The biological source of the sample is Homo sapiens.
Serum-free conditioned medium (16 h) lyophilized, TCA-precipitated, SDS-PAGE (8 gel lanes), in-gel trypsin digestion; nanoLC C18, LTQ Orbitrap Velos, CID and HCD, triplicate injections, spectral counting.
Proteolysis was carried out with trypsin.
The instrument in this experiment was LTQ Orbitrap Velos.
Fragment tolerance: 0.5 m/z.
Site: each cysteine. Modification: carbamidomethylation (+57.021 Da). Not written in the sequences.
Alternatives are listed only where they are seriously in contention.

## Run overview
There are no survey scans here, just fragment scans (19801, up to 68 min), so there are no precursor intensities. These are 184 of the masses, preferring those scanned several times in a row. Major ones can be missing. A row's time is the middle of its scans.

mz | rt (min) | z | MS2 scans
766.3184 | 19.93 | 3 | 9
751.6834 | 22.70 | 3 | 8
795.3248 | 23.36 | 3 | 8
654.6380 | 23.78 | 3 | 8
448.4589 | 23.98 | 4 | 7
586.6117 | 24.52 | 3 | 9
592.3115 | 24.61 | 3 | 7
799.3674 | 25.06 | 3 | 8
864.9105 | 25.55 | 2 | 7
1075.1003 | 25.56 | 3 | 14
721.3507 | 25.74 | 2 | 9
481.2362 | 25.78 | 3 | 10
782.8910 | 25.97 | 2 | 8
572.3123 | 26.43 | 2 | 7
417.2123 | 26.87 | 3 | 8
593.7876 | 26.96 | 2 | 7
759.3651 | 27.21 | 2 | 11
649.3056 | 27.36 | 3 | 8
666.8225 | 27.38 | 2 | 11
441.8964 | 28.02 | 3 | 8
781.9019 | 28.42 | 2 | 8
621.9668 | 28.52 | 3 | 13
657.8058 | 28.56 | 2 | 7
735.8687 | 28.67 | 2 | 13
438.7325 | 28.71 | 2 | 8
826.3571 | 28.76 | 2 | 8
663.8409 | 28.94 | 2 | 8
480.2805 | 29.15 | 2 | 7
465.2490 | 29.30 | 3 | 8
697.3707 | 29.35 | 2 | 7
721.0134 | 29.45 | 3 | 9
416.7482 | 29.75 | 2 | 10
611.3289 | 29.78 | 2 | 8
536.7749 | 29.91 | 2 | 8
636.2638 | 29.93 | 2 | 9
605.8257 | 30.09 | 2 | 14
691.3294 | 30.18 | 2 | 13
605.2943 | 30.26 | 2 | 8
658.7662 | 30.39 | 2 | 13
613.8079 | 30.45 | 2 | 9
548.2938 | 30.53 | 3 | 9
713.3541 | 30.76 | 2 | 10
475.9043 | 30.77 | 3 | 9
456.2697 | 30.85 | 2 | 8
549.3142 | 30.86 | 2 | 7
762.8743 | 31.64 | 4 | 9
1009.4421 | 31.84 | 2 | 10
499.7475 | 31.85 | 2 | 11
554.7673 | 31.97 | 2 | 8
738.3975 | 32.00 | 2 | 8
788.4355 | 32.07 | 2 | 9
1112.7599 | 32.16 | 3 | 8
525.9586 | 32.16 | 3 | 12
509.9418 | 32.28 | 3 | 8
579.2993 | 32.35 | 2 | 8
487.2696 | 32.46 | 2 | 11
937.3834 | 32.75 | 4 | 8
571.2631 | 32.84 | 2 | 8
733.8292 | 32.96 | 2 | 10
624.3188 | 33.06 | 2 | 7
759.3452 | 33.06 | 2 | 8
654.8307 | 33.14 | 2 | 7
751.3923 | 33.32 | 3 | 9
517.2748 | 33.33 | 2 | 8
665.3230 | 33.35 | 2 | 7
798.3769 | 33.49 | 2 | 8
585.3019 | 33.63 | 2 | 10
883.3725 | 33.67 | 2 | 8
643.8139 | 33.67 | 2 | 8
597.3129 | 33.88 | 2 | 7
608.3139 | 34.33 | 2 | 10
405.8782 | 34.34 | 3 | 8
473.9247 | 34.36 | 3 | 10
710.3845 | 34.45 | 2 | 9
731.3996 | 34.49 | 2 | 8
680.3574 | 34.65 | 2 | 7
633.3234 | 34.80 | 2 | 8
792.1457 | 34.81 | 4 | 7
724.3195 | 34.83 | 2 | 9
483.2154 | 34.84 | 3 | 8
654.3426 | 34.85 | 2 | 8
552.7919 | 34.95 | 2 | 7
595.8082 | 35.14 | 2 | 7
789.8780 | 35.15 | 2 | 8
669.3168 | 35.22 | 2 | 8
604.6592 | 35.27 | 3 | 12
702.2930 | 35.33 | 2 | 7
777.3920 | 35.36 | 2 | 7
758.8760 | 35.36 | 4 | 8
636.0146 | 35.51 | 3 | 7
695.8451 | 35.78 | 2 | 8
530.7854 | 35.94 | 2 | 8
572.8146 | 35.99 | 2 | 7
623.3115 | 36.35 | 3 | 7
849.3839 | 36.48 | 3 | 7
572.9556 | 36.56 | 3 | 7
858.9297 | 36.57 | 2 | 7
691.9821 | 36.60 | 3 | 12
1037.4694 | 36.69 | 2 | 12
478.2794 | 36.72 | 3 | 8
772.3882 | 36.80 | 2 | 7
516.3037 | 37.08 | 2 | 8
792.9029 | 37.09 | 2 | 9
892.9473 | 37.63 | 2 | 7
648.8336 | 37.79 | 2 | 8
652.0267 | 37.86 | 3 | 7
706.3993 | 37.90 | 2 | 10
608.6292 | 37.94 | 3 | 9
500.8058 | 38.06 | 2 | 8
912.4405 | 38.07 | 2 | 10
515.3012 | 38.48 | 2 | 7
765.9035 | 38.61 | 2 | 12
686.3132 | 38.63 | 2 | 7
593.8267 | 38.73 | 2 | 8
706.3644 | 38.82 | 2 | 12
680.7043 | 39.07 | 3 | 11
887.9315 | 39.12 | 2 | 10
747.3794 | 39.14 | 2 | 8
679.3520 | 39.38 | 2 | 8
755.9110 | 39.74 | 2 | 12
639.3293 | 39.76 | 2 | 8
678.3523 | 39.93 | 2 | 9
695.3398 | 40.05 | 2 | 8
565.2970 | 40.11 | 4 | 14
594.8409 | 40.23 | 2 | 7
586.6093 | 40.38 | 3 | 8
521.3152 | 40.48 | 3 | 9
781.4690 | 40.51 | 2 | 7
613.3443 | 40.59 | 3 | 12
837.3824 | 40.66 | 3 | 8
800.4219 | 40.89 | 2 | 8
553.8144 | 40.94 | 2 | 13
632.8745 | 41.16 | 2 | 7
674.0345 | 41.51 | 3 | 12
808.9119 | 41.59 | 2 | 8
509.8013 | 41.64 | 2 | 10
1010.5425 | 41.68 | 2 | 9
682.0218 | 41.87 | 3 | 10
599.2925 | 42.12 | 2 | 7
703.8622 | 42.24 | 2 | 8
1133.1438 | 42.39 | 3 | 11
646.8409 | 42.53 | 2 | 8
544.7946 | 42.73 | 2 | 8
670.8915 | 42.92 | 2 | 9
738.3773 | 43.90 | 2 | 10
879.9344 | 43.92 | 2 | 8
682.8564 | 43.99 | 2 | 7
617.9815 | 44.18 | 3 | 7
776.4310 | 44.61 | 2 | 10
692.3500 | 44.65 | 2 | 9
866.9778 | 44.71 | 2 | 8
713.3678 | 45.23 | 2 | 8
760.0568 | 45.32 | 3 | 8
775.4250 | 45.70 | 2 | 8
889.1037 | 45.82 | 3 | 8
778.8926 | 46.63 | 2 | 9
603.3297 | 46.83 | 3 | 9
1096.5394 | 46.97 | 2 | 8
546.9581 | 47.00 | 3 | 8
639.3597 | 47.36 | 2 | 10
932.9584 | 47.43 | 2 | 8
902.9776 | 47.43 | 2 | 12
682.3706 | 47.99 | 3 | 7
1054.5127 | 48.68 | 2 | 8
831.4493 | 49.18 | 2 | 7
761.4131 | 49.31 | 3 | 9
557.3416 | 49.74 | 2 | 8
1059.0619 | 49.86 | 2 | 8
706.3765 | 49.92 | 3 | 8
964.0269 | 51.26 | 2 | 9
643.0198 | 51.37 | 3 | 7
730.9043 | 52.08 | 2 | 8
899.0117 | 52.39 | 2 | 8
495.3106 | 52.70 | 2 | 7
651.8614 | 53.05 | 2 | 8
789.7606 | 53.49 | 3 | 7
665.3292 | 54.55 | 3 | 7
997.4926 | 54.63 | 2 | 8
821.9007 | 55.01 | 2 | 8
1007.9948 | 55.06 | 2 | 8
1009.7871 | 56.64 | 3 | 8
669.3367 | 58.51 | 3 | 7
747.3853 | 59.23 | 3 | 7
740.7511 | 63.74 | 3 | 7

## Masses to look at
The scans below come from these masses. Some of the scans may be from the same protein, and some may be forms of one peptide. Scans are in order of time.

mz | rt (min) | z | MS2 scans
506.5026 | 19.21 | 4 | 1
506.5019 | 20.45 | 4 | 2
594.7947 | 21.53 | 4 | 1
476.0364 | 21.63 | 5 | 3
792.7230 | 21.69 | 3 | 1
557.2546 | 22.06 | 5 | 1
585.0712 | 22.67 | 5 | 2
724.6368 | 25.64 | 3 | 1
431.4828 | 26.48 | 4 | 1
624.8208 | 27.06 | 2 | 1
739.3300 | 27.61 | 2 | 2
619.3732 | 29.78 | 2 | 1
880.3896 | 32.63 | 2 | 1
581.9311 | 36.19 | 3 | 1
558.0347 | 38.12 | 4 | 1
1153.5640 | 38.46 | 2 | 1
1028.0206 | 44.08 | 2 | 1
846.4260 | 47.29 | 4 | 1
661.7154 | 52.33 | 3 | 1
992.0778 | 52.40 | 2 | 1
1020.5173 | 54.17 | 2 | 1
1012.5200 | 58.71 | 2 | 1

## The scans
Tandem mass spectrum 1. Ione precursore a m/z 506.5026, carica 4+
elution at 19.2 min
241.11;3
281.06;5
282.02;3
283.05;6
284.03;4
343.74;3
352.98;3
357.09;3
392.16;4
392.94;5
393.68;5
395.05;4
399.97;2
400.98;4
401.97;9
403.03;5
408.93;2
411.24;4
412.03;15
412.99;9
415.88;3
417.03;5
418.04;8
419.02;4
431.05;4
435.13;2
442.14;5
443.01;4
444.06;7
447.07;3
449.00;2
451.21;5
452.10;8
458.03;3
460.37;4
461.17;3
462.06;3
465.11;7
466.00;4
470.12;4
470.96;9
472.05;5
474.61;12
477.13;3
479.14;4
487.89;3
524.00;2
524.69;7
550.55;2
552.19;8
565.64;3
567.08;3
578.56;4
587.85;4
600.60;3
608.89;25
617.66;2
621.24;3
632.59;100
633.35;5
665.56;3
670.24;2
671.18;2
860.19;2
Fragment annotation: 608.89 (y11^2)
Sequence: ADPGHSEISSTRCPKAPGR
Est. probability: 90%
Source protein: Chordin-like protein 2 (CHRDL2, Q6WN34)

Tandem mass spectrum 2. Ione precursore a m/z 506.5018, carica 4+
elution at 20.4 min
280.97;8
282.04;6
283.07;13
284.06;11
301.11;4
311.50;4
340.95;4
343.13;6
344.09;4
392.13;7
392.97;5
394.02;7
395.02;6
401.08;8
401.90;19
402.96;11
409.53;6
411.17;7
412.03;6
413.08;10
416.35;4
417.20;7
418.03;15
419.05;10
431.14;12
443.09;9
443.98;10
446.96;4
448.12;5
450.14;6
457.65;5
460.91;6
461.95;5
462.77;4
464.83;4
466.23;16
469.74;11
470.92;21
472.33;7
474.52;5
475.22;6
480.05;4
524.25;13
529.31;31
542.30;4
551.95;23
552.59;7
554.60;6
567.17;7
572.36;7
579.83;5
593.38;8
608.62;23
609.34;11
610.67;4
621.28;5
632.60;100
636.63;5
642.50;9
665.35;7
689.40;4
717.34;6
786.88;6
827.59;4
Fragment annotation: 283.07 (b6^2) | 443.98 (y12^3)
Sequence: ADPGHSEISSTRCPKAPGR
Est. probability: 60%
Source protein: Chordin-like protein 2 (CHRDL2, Q6WN34), if the peptide is right

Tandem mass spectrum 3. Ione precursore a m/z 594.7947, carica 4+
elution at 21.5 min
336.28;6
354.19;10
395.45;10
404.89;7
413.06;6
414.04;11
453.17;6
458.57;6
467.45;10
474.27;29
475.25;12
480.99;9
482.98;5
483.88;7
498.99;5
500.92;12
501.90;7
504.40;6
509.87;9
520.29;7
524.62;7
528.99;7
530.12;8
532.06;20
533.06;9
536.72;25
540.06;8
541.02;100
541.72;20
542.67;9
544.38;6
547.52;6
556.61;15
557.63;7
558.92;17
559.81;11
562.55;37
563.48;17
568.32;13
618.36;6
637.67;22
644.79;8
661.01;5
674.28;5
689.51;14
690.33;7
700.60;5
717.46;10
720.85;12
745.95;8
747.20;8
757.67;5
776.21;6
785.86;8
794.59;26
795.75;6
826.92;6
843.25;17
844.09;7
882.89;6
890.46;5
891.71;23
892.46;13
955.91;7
Fragment annotation: 354.19 (b3) | 395.45 (b7^2) | 414.04 (y7^2) | 467.45 (b4) | 474.27 (y4) | 475.25 (y4 13C) | 562.55 (y15^3) | 637.67 (y17^3 or b12^2) | 689.51 (y6) | 690.33 (y6 13C) | 717.46 (y12^2) | 745.95 (y13^2) | 794.59 (y14^2) | 843.25 (y15^2) | 891.71 (y16^2)
Sequence: SEHLKPPPGNCGFEHSKPTTR
Est. probability: 99%
Source protein: Disintegrin and metalloproteinase domain-containing protein 19 (ADAM19, Q9H013)

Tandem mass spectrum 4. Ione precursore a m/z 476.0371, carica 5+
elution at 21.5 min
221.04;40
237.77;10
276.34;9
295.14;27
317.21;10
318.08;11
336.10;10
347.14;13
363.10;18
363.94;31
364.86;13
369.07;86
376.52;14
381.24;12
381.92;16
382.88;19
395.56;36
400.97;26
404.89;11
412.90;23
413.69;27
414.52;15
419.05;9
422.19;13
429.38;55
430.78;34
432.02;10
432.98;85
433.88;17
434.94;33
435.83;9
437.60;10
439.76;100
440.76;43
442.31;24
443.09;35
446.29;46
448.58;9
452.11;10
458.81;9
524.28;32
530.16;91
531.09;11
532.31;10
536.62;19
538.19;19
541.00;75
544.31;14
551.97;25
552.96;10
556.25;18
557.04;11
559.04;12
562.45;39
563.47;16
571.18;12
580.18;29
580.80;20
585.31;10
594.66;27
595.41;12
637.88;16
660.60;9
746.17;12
The same neutral mass as scan 3, at another charge and at about the same time. Recurring here: that scan's b7^2, y13^2 and y15^3.
Fragment annotation: 276.34 (y2) | 395.56 (b7^2) | 530.16 (y14^3) | 562.45 (y15^3) | 595.41 (b5) | 637.88 (b12^2) | 660.60 (y11^2) | 746.17 (y13^2)
Sequence: SEHLKPPPGNCGFEHSKPTTR
Est. probability: 99%
Source protein: Disintegrin and metalloproteinase domain-containing protein 19 (ADAM19, Q9H013)

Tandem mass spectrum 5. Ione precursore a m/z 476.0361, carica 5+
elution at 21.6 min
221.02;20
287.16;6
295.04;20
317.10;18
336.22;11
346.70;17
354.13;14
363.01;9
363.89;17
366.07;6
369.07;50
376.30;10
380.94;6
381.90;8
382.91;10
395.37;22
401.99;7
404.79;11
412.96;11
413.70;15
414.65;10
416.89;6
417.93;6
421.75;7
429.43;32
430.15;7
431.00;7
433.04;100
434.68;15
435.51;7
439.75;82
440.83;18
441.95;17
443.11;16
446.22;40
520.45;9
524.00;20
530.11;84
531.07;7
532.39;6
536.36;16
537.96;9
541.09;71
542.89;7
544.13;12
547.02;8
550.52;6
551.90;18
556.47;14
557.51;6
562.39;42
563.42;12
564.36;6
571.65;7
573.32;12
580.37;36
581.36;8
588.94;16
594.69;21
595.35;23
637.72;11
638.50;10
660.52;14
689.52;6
The same precursor as scan 4 and at about the same time. Recurring here: that scan's b5, b7^2, y11^2, y14^3 and y15^3.
Fragment annotation: 346.70 (b6^2) | 354.13 (b3) | 395.37 (b7^2) | 530.11 (y14^3) | 562.39 (y15^3) | 580.37 (y10^2) | 595.35 (b5) | 637.72 (b12^2 or y17^3) | 660.52 (y11^2) | 689.52 (y6)
Sequence: SEHLKPPPGNCGFEHSKPTTR
Est. probability: 90%
Source protein: Disintegrin and metalloproteinase domain-containing protein 19 (ADAM19, Q9H013)

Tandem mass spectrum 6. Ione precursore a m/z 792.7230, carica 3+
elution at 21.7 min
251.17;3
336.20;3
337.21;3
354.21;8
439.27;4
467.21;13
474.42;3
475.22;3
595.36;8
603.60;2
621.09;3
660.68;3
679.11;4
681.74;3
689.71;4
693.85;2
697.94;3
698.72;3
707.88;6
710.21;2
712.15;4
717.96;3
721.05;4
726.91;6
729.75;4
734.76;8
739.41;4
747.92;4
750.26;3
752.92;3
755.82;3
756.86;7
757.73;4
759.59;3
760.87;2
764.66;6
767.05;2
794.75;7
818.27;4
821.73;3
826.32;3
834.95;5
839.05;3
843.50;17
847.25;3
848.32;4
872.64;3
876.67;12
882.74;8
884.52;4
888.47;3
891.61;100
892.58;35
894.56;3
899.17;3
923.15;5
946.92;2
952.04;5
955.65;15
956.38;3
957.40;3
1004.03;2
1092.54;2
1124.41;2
The same neutral mass as scan 3, at another charge and at about the same time. Shared peaks include that scan's b3, b4, y4 and y16^2.
Fragment annotation: 354.21 (b3) | 467.21 (b4) | 474.42 (y4) | 595.36 (b5) | 882.74 (y16-18^2) | 891.61 (y16^2) | 952.04 (b17^2) | 955.65 (y8 or y17^2)
Sequence: SEHLKPPPGNCGFEHSKPTTR
Est. probability: 90%
Source protein: Disintegrin and metalloproteinase domain-containing protein 19 (ADAM19, Q9H013)

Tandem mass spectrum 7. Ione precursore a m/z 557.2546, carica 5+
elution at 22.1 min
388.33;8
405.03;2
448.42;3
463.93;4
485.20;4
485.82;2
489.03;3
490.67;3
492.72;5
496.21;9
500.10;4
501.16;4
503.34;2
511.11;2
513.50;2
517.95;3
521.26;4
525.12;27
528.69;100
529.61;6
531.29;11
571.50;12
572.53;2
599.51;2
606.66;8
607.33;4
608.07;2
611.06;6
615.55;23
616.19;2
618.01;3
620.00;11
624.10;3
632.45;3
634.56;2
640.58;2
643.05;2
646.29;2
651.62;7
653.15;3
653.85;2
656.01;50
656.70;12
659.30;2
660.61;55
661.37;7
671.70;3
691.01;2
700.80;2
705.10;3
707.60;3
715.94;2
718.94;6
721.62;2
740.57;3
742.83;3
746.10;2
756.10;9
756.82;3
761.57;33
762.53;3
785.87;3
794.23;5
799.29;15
Fragment annotation: 388.33 (y3) | 531.29 (y4-17 or b10^2) | 756.10 (y19^3)
Sequence: [Acetyl]-M[Oxidation]AGAEPFLADGNQELFPCEVCGRR
Est. probability: 40%
Source protein: Zinc finger C2HC domain-containing protein 1B (ZC2HC1B, Q5TFG8), if the peptide is right

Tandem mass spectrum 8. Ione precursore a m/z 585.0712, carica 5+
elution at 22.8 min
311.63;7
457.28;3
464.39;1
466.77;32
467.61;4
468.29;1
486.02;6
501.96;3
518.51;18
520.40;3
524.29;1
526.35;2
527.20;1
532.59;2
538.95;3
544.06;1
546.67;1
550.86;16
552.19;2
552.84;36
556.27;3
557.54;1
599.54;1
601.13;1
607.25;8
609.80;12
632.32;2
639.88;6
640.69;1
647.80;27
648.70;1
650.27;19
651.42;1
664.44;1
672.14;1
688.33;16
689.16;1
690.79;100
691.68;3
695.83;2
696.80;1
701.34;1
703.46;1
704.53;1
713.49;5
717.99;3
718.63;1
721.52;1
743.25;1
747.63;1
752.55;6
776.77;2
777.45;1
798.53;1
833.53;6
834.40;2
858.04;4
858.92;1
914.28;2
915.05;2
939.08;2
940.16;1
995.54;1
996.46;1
Fragment annotation: none
Sequence: no reliable match

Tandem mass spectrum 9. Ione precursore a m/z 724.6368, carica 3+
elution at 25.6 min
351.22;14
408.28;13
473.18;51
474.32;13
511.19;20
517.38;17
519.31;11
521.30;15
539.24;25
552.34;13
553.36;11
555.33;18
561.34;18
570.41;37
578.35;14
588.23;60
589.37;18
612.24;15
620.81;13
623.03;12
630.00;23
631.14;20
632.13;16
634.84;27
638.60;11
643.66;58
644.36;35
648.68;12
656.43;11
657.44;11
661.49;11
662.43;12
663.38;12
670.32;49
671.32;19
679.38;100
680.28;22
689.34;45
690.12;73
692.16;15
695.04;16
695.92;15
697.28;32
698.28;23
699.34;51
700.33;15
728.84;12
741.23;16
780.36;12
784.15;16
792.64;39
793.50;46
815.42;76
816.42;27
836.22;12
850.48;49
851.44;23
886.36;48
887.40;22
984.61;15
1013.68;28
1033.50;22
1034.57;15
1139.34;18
Fragment annotation: 408.28 (y7^2) | 473.18 (y4) | 474.32 (y4 13C) | 517.38 (y9^2) | 561.34 (b12-18^2) | 570.41 (b12^2) | 588.23 (y5) | 589.37 (y5 13C) | 634.84 (b13-18^2) | 643.66 (b13^2) | 670.32 (b14-18^2) | 679.38 (b14^2) | 728.84 (b15^2) | 792.64 (b16^2) | 815.42 (y7) | 816.42 (y7 13C) | 850.48 (b17^2) | 886.36 (y8) | 887.40 (y8 13C) | 984.61 (y19^2) | 1013.68 (b20^2) | 1033.50 (y9) | 1034.57 (y9 13C) | 1139.34 (b12)
Sequence: GM[Oxidation]DSCKGDSGGAFAVQDPNDK
Est. probability: 99%
Source protein: Complement C1s subcomponent (C1S, P09871)

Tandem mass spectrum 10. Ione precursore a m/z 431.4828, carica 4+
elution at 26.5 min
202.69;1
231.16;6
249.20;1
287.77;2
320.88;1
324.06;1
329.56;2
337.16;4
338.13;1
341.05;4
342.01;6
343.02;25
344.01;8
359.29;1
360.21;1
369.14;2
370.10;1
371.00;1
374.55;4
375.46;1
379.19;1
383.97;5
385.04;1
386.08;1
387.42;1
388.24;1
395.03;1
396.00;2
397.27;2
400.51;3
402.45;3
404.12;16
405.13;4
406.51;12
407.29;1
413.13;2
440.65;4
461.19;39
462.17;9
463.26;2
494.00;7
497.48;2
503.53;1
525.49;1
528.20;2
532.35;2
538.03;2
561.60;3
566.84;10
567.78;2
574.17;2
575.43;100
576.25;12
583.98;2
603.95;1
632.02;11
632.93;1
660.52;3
Fragment annotation: 461.19 (b4) | 575.43 (y9^2) | 632.02 (y10^2)
Sequence: FVTLLLLQDTEM[Oxidation]QR
Est. probability: 40%
Source protein: Protein phosphatase 1 regulatory subunit 36 (PPP1R36, Q96LQ0), if the peptide is right

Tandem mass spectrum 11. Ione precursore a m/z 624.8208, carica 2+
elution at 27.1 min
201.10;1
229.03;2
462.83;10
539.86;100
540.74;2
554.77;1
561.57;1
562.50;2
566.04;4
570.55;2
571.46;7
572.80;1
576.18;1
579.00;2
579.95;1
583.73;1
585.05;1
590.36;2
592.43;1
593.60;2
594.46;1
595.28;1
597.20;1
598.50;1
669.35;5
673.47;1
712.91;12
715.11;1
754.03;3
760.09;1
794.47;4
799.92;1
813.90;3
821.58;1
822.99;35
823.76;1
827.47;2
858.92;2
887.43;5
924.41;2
Fragment annotation: 462.83 (y9^2) | 539.86 (y11^2) | 924.41 (y9)
Sequence: GLPGPPGPQGESR
Est. probability: 99%
Source protein: Collagen alpha-1(XII) chain (COL12A1, Q99715)

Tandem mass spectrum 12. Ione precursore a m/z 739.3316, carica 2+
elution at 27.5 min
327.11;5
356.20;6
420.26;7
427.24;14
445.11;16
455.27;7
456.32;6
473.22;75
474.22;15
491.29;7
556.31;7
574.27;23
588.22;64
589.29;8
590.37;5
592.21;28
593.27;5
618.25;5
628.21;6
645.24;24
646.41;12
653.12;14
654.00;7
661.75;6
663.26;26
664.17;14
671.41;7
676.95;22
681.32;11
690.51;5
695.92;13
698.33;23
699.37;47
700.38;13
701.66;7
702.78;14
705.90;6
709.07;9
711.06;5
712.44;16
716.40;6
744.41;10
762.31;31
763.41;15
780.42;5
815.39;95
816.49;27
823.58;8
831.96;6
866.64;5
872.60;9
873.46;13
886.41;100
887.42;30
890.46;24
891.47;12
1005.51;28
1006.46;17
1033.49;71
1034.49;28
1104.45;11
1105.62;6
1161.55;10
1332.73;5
Relative to scan 9, the neutral mass is about 694.24 Da lighter. The peaks in common include that scan's y4, y5, y7, y8 and y9. Moved by the same mass: scan 9's b12 to 445.11 (b6 here).
Fragment annotation: 356.20 (b5-18) | 427.24 (b6-18) | 445.11 (b6) | 455.27 (y4-18) | 473.22 (y4) | 474.22 (y4 13C) | 574.27 (b7-18) | 588.22 (y5) | 589.29 (y5 13C) | 592.21 (b7) | 593.27 (b7 13C) | 645.24 (b8-18) | 646.41 (b8-18 13C) | 663.26 (b8) | 664.17 (b8 13C) | 698.33 (y6-18) | 716.40 (y6) | 744.41 (b9-18) | 762.31 (b9) | 763.41 (b9 13C) | 815.39 (y7) | 816.49 (y7 13C) | 873.46 (b10-17) | 886.41 (y8) | 887.42 (y8 13C) | 890.46 (b10) | 891.47 (b10 13C) | 1005.51 (b11) | 1006.46 (b11 13C) | 1033.49 (y9) | 1034.49 (y9 13C) | 1104.45 (y10) | 1105.62 (y10 13C) | 1161.55 (y11)
Sequence: GDSGGAFAVQDPNDK
Est. probability: 99%
Source protein: Complement C1s subcomponent (C1S, P09871)

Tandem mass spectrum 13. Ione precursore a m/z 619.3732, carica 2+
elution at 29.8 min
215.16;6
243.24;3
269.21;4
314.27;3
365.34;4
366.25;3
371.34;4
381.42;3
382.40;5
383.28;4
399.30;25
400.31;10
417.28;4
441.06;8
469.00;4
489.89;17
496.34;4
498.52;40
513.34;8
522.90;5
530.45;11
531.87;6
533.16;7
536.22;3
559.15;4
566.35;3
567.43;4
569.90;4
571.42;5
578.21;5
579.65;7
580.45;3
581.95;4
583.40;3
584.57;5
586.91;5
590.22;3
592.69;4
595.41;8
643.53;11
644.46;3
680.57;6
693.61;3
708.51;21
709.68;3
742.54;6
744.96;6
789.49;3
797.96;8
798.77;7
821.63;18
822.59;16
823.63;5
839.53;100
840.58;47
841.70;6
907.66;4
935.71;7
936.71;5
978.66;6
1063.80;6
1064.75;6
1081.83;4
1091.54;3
Fragment annotation: 215.16 (b2) | 371.34 (a4) | 399.30 (b4) | 400.31 (b4 13C) | 498.52 (b5) | 513.34 (y5-17) | 530.45 (y5) | 567.43 (a6) | 569.90 (y11^2) | 595.41 (b6) | 643.53 (y6) | 644.46 (y6 13C) | 680.57 (a7) | 708.51 (b7) | 709.68 (b7 13C) | 821.63 (y8-18) | 839.53 (y8) | 840.58 (y8 13C) | 907.66 (a9) | 935.71 (b9) | 1063.80 (b11) | 1064.75 (b11 13C)
Sequence: VDIAVPLRAGAR
Est. probability: 99%
Source protein: Uncharacterized protein FLJ43738 (Q6ZUG5)

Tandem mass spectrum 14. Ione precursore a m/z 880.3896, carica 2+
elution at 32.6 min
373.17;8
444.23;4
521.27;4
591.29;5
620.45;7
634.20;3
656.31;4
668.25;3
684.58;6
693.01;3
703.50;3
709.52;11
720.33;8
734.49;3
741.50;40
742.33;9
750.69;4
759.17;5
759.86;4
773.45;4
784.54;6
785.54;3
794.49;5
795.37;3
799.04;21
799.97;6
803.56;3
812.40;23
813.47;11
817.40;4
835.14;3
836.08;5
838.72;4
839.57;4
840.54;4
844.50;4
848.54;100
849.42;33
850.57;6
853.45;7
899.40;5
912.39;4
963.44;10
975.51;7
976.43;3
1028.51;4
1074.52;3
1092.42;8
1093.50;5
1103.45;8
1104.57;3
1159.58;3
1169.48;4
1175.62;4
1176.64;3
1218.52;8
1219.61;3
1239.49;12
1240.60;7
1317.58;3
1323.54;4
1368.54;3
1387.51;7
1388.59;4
Fragment annotation: 373.17 (y3) | 444.23 (y4) | 521.27 (b4) | 591.29 (y5) | 668.25 (b5) | 720.33 (y6) | 741.50 (y12^2) | 799.04 (y13^2) | 848.54 (y7) | 849.42 (y7 13C) | 912.39 (b7) | 963.44 (y8) | 1074.52 (y9-18) | 1092.42 (y9) | 1093.50 (y9 13C) | 1169.48 (b9) | 1239.49 (y10) | 1240.60 (y10 13C) | 1368.54 (y11) | 1387.51 (b11) | 1388.59 (b11 13C)
Sequence: YDIEFEDKEM[Oxidation]APEK
Est. probability: 99%
Source protein: Neural cell adhesion molecule L1 (L1CAM, P32004)

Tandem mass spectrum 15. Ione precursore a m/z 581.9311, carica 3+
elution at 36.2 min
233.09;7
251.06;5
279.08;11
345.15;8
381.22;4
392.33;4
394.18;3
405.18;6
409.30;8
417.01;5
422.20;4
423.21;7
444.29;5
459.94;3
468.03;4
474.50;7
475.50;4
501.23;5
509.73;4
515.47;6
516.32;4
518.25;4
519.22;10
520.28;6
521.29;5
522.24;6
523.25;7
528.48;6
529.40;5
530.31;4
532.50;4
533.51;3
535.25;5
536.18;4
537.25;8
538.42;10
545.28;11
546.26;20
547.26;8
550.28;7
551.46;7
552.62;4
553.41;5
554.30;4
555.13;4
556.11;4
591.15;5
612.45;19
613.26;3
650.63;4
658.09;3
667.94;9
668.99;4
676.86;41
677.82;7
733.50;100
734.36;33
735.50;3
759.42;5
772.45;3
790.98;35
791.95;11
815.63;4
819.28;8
Against scan 14, this peptide measures about 15.99 Da lighter. Recurring here: scan 14's y4. Shifted by that mass, divided by the ion's charge: scan 14's y12^2 to 733.50, y13^2 to 790.98.
Fragment annotation: 279.08 (b2) | 444.29 (y4) | 612.45 (y10^2) | 667.94 (y11-18^2) | 676.86 (y11^2) | 733.50 (y12^2) | 790.98 (y13^2)
Sequence: YDIEFEDKEMAPEK
Est. probability: 99%
Source protein: Neural cell adhesion molecule L1 (L1CAM, P32004)

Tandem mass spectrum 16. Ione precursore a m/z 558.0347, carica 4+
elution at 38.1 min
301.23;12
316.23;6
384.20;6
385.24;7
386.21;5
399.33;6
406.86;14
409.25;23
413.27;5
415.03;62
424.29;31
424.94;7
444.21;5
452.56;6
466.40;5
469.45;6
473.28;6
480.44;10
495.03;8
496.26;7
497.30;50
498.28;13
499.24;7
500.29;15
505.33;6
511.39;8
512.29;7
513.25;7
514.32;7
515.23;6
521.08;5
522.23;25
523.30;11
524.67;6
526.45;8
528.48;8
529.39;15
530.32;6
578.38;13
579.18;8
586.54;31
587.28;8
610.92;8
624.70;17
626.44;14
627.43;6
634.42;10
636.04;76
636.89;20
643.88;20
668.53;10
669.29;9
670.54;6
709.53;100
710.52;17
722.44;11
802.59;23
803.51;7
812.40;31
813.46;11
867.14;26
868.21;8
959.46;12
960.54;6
Fragment annotation: 301.23 (y3) | 385.24 (b3) | 406.86 (y7^2) | 424.29 (b11^3) | 497.30 (y5) | 498.28 (y5 13C) | 529.39 (b9^2) | 586.54 (b10^2) | 626.44 (y6) | 627.43 (y6 13C) | 636.04 (b11^2) | 643.88 (b16^3) | 709.53 (b12^2) | 722.44 (b6) | 802.59 (b13^2) | 812.40 (y7) | 813.46 (y7 13C) | 867.14 (b14^2) | 959.46 (y8) | 960.54 (y8 13C)
Sequence: LRDVTHSTM[Oxidation]NVFWEPVPGK
Est. probability: 99%
Source protein: Collagen alpha-1(XII) chain (COL12A1, Q99715)

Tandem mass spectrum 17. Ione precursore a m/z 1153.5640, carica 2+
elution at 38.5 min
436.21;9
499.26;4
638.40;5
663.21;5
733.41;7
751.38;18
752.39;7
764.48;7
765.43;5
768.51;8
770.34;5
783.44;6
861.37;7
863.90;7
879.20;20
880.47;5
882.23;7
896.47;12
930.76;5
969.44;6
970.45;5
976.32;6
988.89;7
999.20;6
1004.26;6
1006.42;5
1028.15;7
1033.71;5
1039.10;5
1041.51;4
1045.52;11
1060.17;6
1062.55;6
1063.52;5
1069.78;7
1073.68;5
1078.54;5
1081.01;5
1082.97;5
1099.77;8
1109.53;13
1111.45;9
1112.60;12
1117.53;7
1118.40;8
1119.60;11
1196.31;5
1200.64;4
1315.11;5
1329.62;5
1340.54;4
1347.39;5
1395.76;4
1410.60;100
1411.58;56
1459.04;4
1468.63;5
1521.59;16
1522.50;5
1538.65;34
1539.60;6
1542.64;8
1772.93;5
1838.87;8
Fragment annotation: 663.21 (y5) | 751.38 (b8-17) | 752.39 (b8-17 13C) | 764.48 (y6) | 768.51 (b8) | 896.47 (b9) | 1062.55 (b11-18) | 1111.45 (y9) | 1410.60 (y12) | 1411.58 (y12 13C) | 1521.59 (y13-17) | 1522.50 (y13-17 13C) | 1538.65 (y13) | 1539.60 (y13 13C) | 1542.64 (b15) | 1838.87 (y16)
Sequence: GALILSNVQPSDTM[Oxidation]VTQCEAR
Est. probability: 90%
Source protein: Neural cell adhesion molecule L1 (L1CAM, P32004)

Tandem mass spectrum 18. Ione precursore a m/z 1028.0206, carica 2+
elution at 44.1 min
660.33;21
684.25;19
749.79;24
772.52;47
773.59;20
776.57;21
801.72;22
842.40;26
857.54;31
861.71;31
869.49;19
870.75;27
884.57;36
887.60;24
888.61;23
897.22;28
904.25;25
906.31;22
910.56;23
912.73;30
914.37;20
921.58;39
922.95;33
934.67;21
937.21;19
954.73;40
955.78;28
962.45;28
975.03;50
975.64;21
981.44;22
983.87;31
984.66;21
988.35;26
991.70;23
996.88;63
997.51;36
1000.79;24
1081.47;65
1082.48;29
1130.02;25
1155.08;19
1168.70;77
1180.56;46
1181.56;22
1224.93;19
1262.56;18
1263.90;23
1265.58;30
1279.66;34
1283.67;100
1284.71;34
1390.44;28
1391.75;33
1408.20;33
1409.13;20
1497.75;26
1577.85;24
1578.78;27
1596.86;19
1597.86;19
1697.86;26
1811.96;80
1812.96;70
Fragment annotation: 749.79 (b15^2 or y14^2) | 981.44 (y9-17) | 1497.75 (y14) | 1697.86 (y16) | 1811.96 (b18) | 1812.96 (b18 13C)
Sequence: KSAAAEAPTDDQPTDLSLPK
Est. probability: 65%
Source protein: AT-rich interactive domain-containing protein 5B (ARID5B, Q14865), if the peptide is right

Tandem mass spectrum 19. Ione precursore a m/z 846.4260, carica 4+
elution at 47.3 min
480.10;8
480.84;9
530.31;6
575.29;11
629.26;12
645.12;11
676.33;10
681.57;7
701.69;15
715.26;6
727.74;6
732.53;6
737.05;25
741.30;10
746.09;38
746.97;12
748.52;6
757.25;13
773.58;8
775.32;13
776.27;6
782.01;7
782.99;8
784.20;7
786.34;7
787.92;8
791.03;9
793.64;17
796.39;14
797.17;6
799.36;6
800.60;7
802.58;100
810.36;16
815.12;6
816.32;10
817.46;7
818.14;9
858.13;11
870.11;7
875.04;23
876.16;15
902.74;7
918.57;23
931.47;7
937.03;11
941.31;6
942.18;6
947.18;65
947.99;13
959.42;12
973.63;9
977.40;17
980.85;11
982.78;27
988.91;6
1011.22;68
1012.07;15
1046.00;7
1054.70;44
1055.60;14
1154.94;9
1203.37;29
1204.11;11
Fragment annotation: 575.29 (b5) | 645.12 (y11^2) | 676.33 (b6) | 737.05 (y13^2) | 741.30 (y21^3) | 757.25 (b7-18) | 775.32 (b7) | 776.27 (b7 13C) | 793.64 (y14^2) | 802.58 (y23^3) | 875.04 (y15^2) | 918.57 (y16^2) | 947.18 (y17^2) | 959.42 (b9-18) | 977.40 (b9) | 1011.22 (y19^2) | 1054.70 (y20^2) | 1154.94 (y22^2) | 1203.37 (y23^2)
Sequence: CEEGVTVTTPSLSGAGSYLALPALTNTHHELR isolated at M+1
Est. probability: 90%
Source protein: Basement membrane-specific heparan sulfate proteoglycan core protein (HSPG2, P98160)

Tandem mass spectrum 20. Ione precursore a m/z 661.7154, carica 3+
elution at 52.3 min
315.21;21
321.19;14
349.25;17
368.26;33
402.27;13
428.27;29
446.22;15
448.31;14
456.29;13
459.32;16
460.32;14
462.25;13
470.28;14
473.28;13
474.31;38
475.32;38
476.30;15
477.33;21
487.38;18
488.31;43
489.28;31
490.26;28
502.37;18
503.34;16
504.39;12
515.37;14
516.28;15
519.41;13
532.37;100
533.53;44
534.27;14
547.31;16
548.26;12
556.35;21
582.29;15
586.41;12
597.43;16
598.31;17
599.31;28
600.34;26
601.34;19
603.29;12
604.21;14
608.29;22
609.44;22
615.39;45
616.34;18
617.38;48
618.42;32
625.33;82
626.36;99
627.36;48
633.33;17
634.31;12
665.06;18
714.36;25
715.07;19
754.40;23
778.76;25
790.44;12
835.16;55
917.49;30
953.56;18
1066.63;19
Fragment annotation: 315.21 (y3) | 428.27 (y4) | 477.33 (b9^2) | 516.28 (b5-18 or y9^2) | 534.27 (b5) | 556.35 (y5) | 597.43 (y10^2) | 615.39 (b11^2) | 665.06 (b12^2) | 714.36 (b13^2) | 754.40 (y7) | 778.76 (b14^2) | 790.44 (b8) | 835.16 (b15^2) | 917.49 (y8) | 953.56 (b9) | 1066.63 (b10)
Sequence: HGLLLANAYIYVVQLPAK
Est. probability: 90%
Source protein: Neural cell adhesion molecule L1 (L1CAM, P32004)

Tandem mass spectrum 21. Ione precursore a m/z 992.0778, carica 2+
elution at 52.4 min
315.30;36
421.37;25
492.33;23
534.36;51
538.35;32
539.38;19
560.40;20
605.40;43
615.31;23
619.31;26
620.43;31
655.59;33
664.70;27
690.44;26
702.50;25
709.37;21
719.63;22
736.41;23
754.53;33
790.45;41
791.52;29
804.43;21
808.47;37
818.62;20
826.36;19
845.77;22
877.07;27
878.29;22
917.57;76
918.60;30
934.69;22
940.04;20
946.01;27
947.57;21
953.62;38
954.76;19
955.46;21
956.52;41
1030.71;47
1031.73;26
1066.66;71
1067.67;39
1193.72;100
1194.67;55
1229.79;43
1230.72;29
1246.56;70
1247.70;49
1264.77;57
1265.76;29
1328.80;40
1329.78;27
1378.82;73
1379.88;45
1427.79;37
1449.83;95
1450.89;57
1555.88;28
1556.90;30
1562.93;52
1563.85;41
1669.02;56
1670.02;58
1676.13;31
Same neutral mass as scan 20, at another charge and at about the same time. Shared peaks include scan 20's b5, b8, b9, b10, y3, y7 and y8.
Fragment annotation: 315.30 (y3) | 421.37 (b4) | 534.36 (b5) | 538.35 (y5-18) | 605.40 (b6) | 655.59 (y6) | 702.50 (b7-17) | 719.63 (b7) | 736.41 (y7-18) | 754.53 (y7) | 790.45 (b8) | 917.57 (y8) | 918.60 (y8 13C) | 953.62 (b9) | 954.76 (b9 13C) | 1030.71 (y9) | 1031.73 (y9 13C) | 1066.66 (b10) | 1067.67 (b10 13C) | 1193.72 (y10) | 1194.67 (y10 13C) | 1229.79 (b11) | 1230.72 (b11 13C) | 1264.77 (y11) | 1265.76 (y11 13C) | 1328.80 (b12) | 1329.78 (b12 13C) | 1378.82 (y12) | 1379.88 (y12 13C) | 1427.79 (b13) | 1449.83 (y13) | 1450.89 (y13 13C) | 1555.88 (b14) | 1556.90 (b14 13C) | 1562.93 (y14) | 1563.85 (y14 13C) | 1669.02 (b15) | 1670.02 (b15 13C) | 1676.13 (y15)
Sequence: HGLLLANAYIYVVQLPAK
Est. probability: 99%
Source protein: Neural cell adhesion molecule L1 (L1CAM, P32004)

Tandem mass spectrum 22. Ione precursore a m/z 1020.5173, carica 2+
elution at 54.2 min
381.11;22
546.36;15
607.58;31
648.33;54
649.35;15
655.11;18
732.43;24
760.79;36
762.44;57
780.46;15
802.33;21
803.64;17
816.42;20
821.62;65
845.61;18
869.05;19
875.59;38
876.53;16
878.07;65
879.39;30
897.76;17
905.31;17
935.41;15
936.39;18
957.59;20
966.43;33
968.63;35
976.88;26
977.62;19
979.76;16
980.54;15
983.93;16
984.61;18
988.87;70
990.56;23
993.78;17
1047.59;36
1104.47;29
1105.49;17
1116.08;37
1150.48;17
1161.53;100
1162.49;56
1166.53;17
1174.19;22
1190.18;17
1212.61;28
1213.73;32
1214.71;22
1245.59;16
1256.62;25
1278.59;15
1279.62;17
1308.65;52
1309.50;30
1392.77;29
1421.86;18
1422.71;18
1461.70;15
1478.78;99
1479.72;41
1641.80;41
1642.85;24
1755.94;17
Fragment annotation: 381.11 (y3 or b3-18) | 648.33 (y6) | 649.35 (y6 13C) | 655.11 (y13^2) | 732.43 (b6) | 762.44 (y7) | 821.62 (y16^2) | 875.59 (y8) | 876.53 (y8 13C) | 878.07 (y17^2) | 879.39 (b7) | 936.39 (b8) | 990.56 (y9) | 1047.59 (y10) | 1104.47 (y11) | 1105.49 (y11 13C) | 1161.53 (y12) | 1162.49 (y12 13C) | 1278.59 (b12) | 1308.65 (y13) | 1309.50 (y13 13C) | 1392.77 (b13) | 1421.86 (y14) | 1422.71 (y14 13C) | 1461.70 (y15-17) | 1478.78 (y15) | 1479.72 (y15 13C) | 1641.80 (y16)
Sequence: WVLYGLM[Oxidation]GGGDINGPLFSK
Est. probability: 99%
Source protein: Quinone oxidoreductase PIG3 (TP53I3, Q53FA7)

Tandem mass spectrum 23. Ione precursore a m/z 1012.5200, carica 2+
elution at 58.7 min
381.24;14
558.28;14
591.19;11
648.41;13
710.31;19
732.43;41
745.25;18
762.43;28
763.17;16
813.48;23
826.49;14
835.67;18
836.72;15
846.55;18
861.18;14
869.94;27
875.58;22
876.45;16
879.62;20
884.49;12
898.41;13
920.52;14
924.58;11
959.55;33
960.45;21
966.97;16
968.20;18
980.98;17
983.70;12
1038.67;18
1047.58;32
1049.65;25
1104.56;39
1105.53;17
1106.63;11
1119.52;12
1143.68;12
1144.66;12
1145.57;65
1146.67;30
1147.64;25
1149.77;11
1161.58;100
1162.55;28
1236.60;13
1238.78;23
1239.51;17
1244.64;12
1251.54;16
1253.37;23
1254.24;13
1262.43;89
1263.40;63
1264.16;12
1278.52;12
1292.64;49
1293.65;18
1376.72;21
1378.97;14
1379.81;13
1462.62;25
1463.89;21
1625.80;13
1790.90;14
Relative to scan 22, this peptide measures about 15.99 Da lighter. Recurring here: scan 22's b6, y6, y7, y8, y10, y11 and y12. Shifted by that mass: scan 22's b8 to 920.52, b12 to 1262.43, b13 to 1376.72, y13 to 1292.64, y15 to 1462.62.
Fragment annotation: 381.24 (y3 or b3-18) | 648.41 (y6) | 732.43 (b6) | 762.43 (y7) | 813.48 (y16^2) | 869.94 (y17^2) | 875.58 (y8) | 876.45 (y8 13C) | 920.52 (b8) | 959.55 (b9-18) | 960.45 (b9-18 13C) | 1047.58 (y10) | 1104.56 (y11) | 1105.53 (y11 13C) | 1161.58 (y12) | 1162.55 (y12 13C) | 1244.64 (b12-18) | 1262.43 (b12) | 1263.40 (b12 13C) | 1292.64 (y13) | 1293.65 (y13 13C) | 1376.72 (b13) | 1462.62 (y15) | 1625.80 (y16) | 1790.90 (b17)
Sequence: WVLYGLMGGGDINGPLFSK
Est. probability: 99%
Source protein: Quinone oxidoreductase PIG3 (TP53I3, Q53FA7)

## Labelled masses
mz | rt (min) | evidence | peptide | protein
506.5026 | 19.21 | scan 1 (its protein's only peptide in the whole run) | ADPGHSEISSTRCPKAPGR | CHRDL2 (rests on one peptide)
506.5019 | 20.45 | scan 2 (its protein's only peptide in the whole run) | ADPGHSEISSTRCPKAPGR (uncertain) | CHRDL2, if the peptide is right (rests on one peptide)
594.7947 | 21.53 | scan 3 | SEHLKPPPGNCGFEHSKPTTR | ADAM19
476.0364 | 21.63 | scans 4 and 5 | SEHLKPPPGNCGFEHSKPTTR | ADAM19
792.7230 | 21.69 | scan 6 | SEHLKPPPGNCGFEHSKPTTR | ADAM19
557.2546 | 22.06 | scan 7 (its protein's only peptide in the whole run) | [Acetyl]-M[Oxidation]AGAEPFLADGNQELFPCEVCGRR (only a guess) | ZC2HC1B, if the peptide is right (rests on one peptide)
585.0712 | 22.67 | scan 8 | unknown | -
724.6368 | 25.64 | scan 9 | GM[Oxidation]DSCKGDSGGAFAVQDPNDK | C1S
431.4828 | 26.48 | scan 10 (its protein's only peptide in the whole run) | FVTLLLLQDTEM[Oxidation]QR (only a guess) | PPP1R36, if the peptide is right (rests on one peptide)
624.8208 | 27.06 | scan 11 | GLPGPPGPQGESR | COL12A1
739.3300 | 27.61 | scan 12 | GDSGGAFAVQDPNDK | C1S
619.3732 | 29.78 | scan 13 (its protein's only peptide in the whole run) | VDIAVPLRAGAR | Uncharacterized protein FLJ43738 (Q6ZUG5) (rests on one peptide)
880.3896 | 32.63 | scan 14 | YDIEFEDKEM[Oxidation]APEK | L1CAM
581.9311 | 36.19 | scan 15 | YDIEFEDKEMAPEK | L1CAM
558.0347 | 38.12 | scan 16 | LRDVTHSTM[Oxidation]NVFWEPVPGK | COL12A1
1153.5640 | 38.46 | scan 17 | GALILSNVQPSDTM[Oxidation]VTQCEAR | L1CAM
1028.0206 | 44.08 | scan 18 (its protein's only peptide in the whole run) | KSAAAEAPTDDQPTDLSLPK (uncertain) | ARID5B, if the peptide is right (rests on one peptide)
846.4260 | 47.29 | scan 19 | CEEGVTVTTPSLSGAGSYLALPALTNTHHELR isolated at M+1 | HSPG2
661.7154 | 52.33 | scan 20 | HGLLLANAYIYVVQLPAK | L1CAM
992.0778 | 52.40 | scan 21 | HGLLLANAYIYVVQLPAK | L1CAM
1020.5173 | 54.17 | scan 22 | WVLYGLM[Oxidation]GGGDINGPLFSK | TP53I3
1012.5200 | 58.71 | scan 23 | WVLYGLMGGGDINGPLFSK | TP53I3

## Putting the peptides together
- Scans 9 and 12: 2 peptides of Complement C1s subcomponent (C1S, P09871). These scans cover residues 624-644 of its 688 residues.
- Scans 11 and 16: 2 peptides of Collagen alpha-1(XII) chain (COL12A1, Q99715). These scans cover residues 1574-1592 and 2998-3010 of its 3063 residues.
- Scans 14, 15, 17, 20 and 21: 3 peptides of Neural cell adhesion molecule L1 (L1CAM, P32004). These scans cover residues 387-407, 410-427 and 648-661 of its 1257 residues.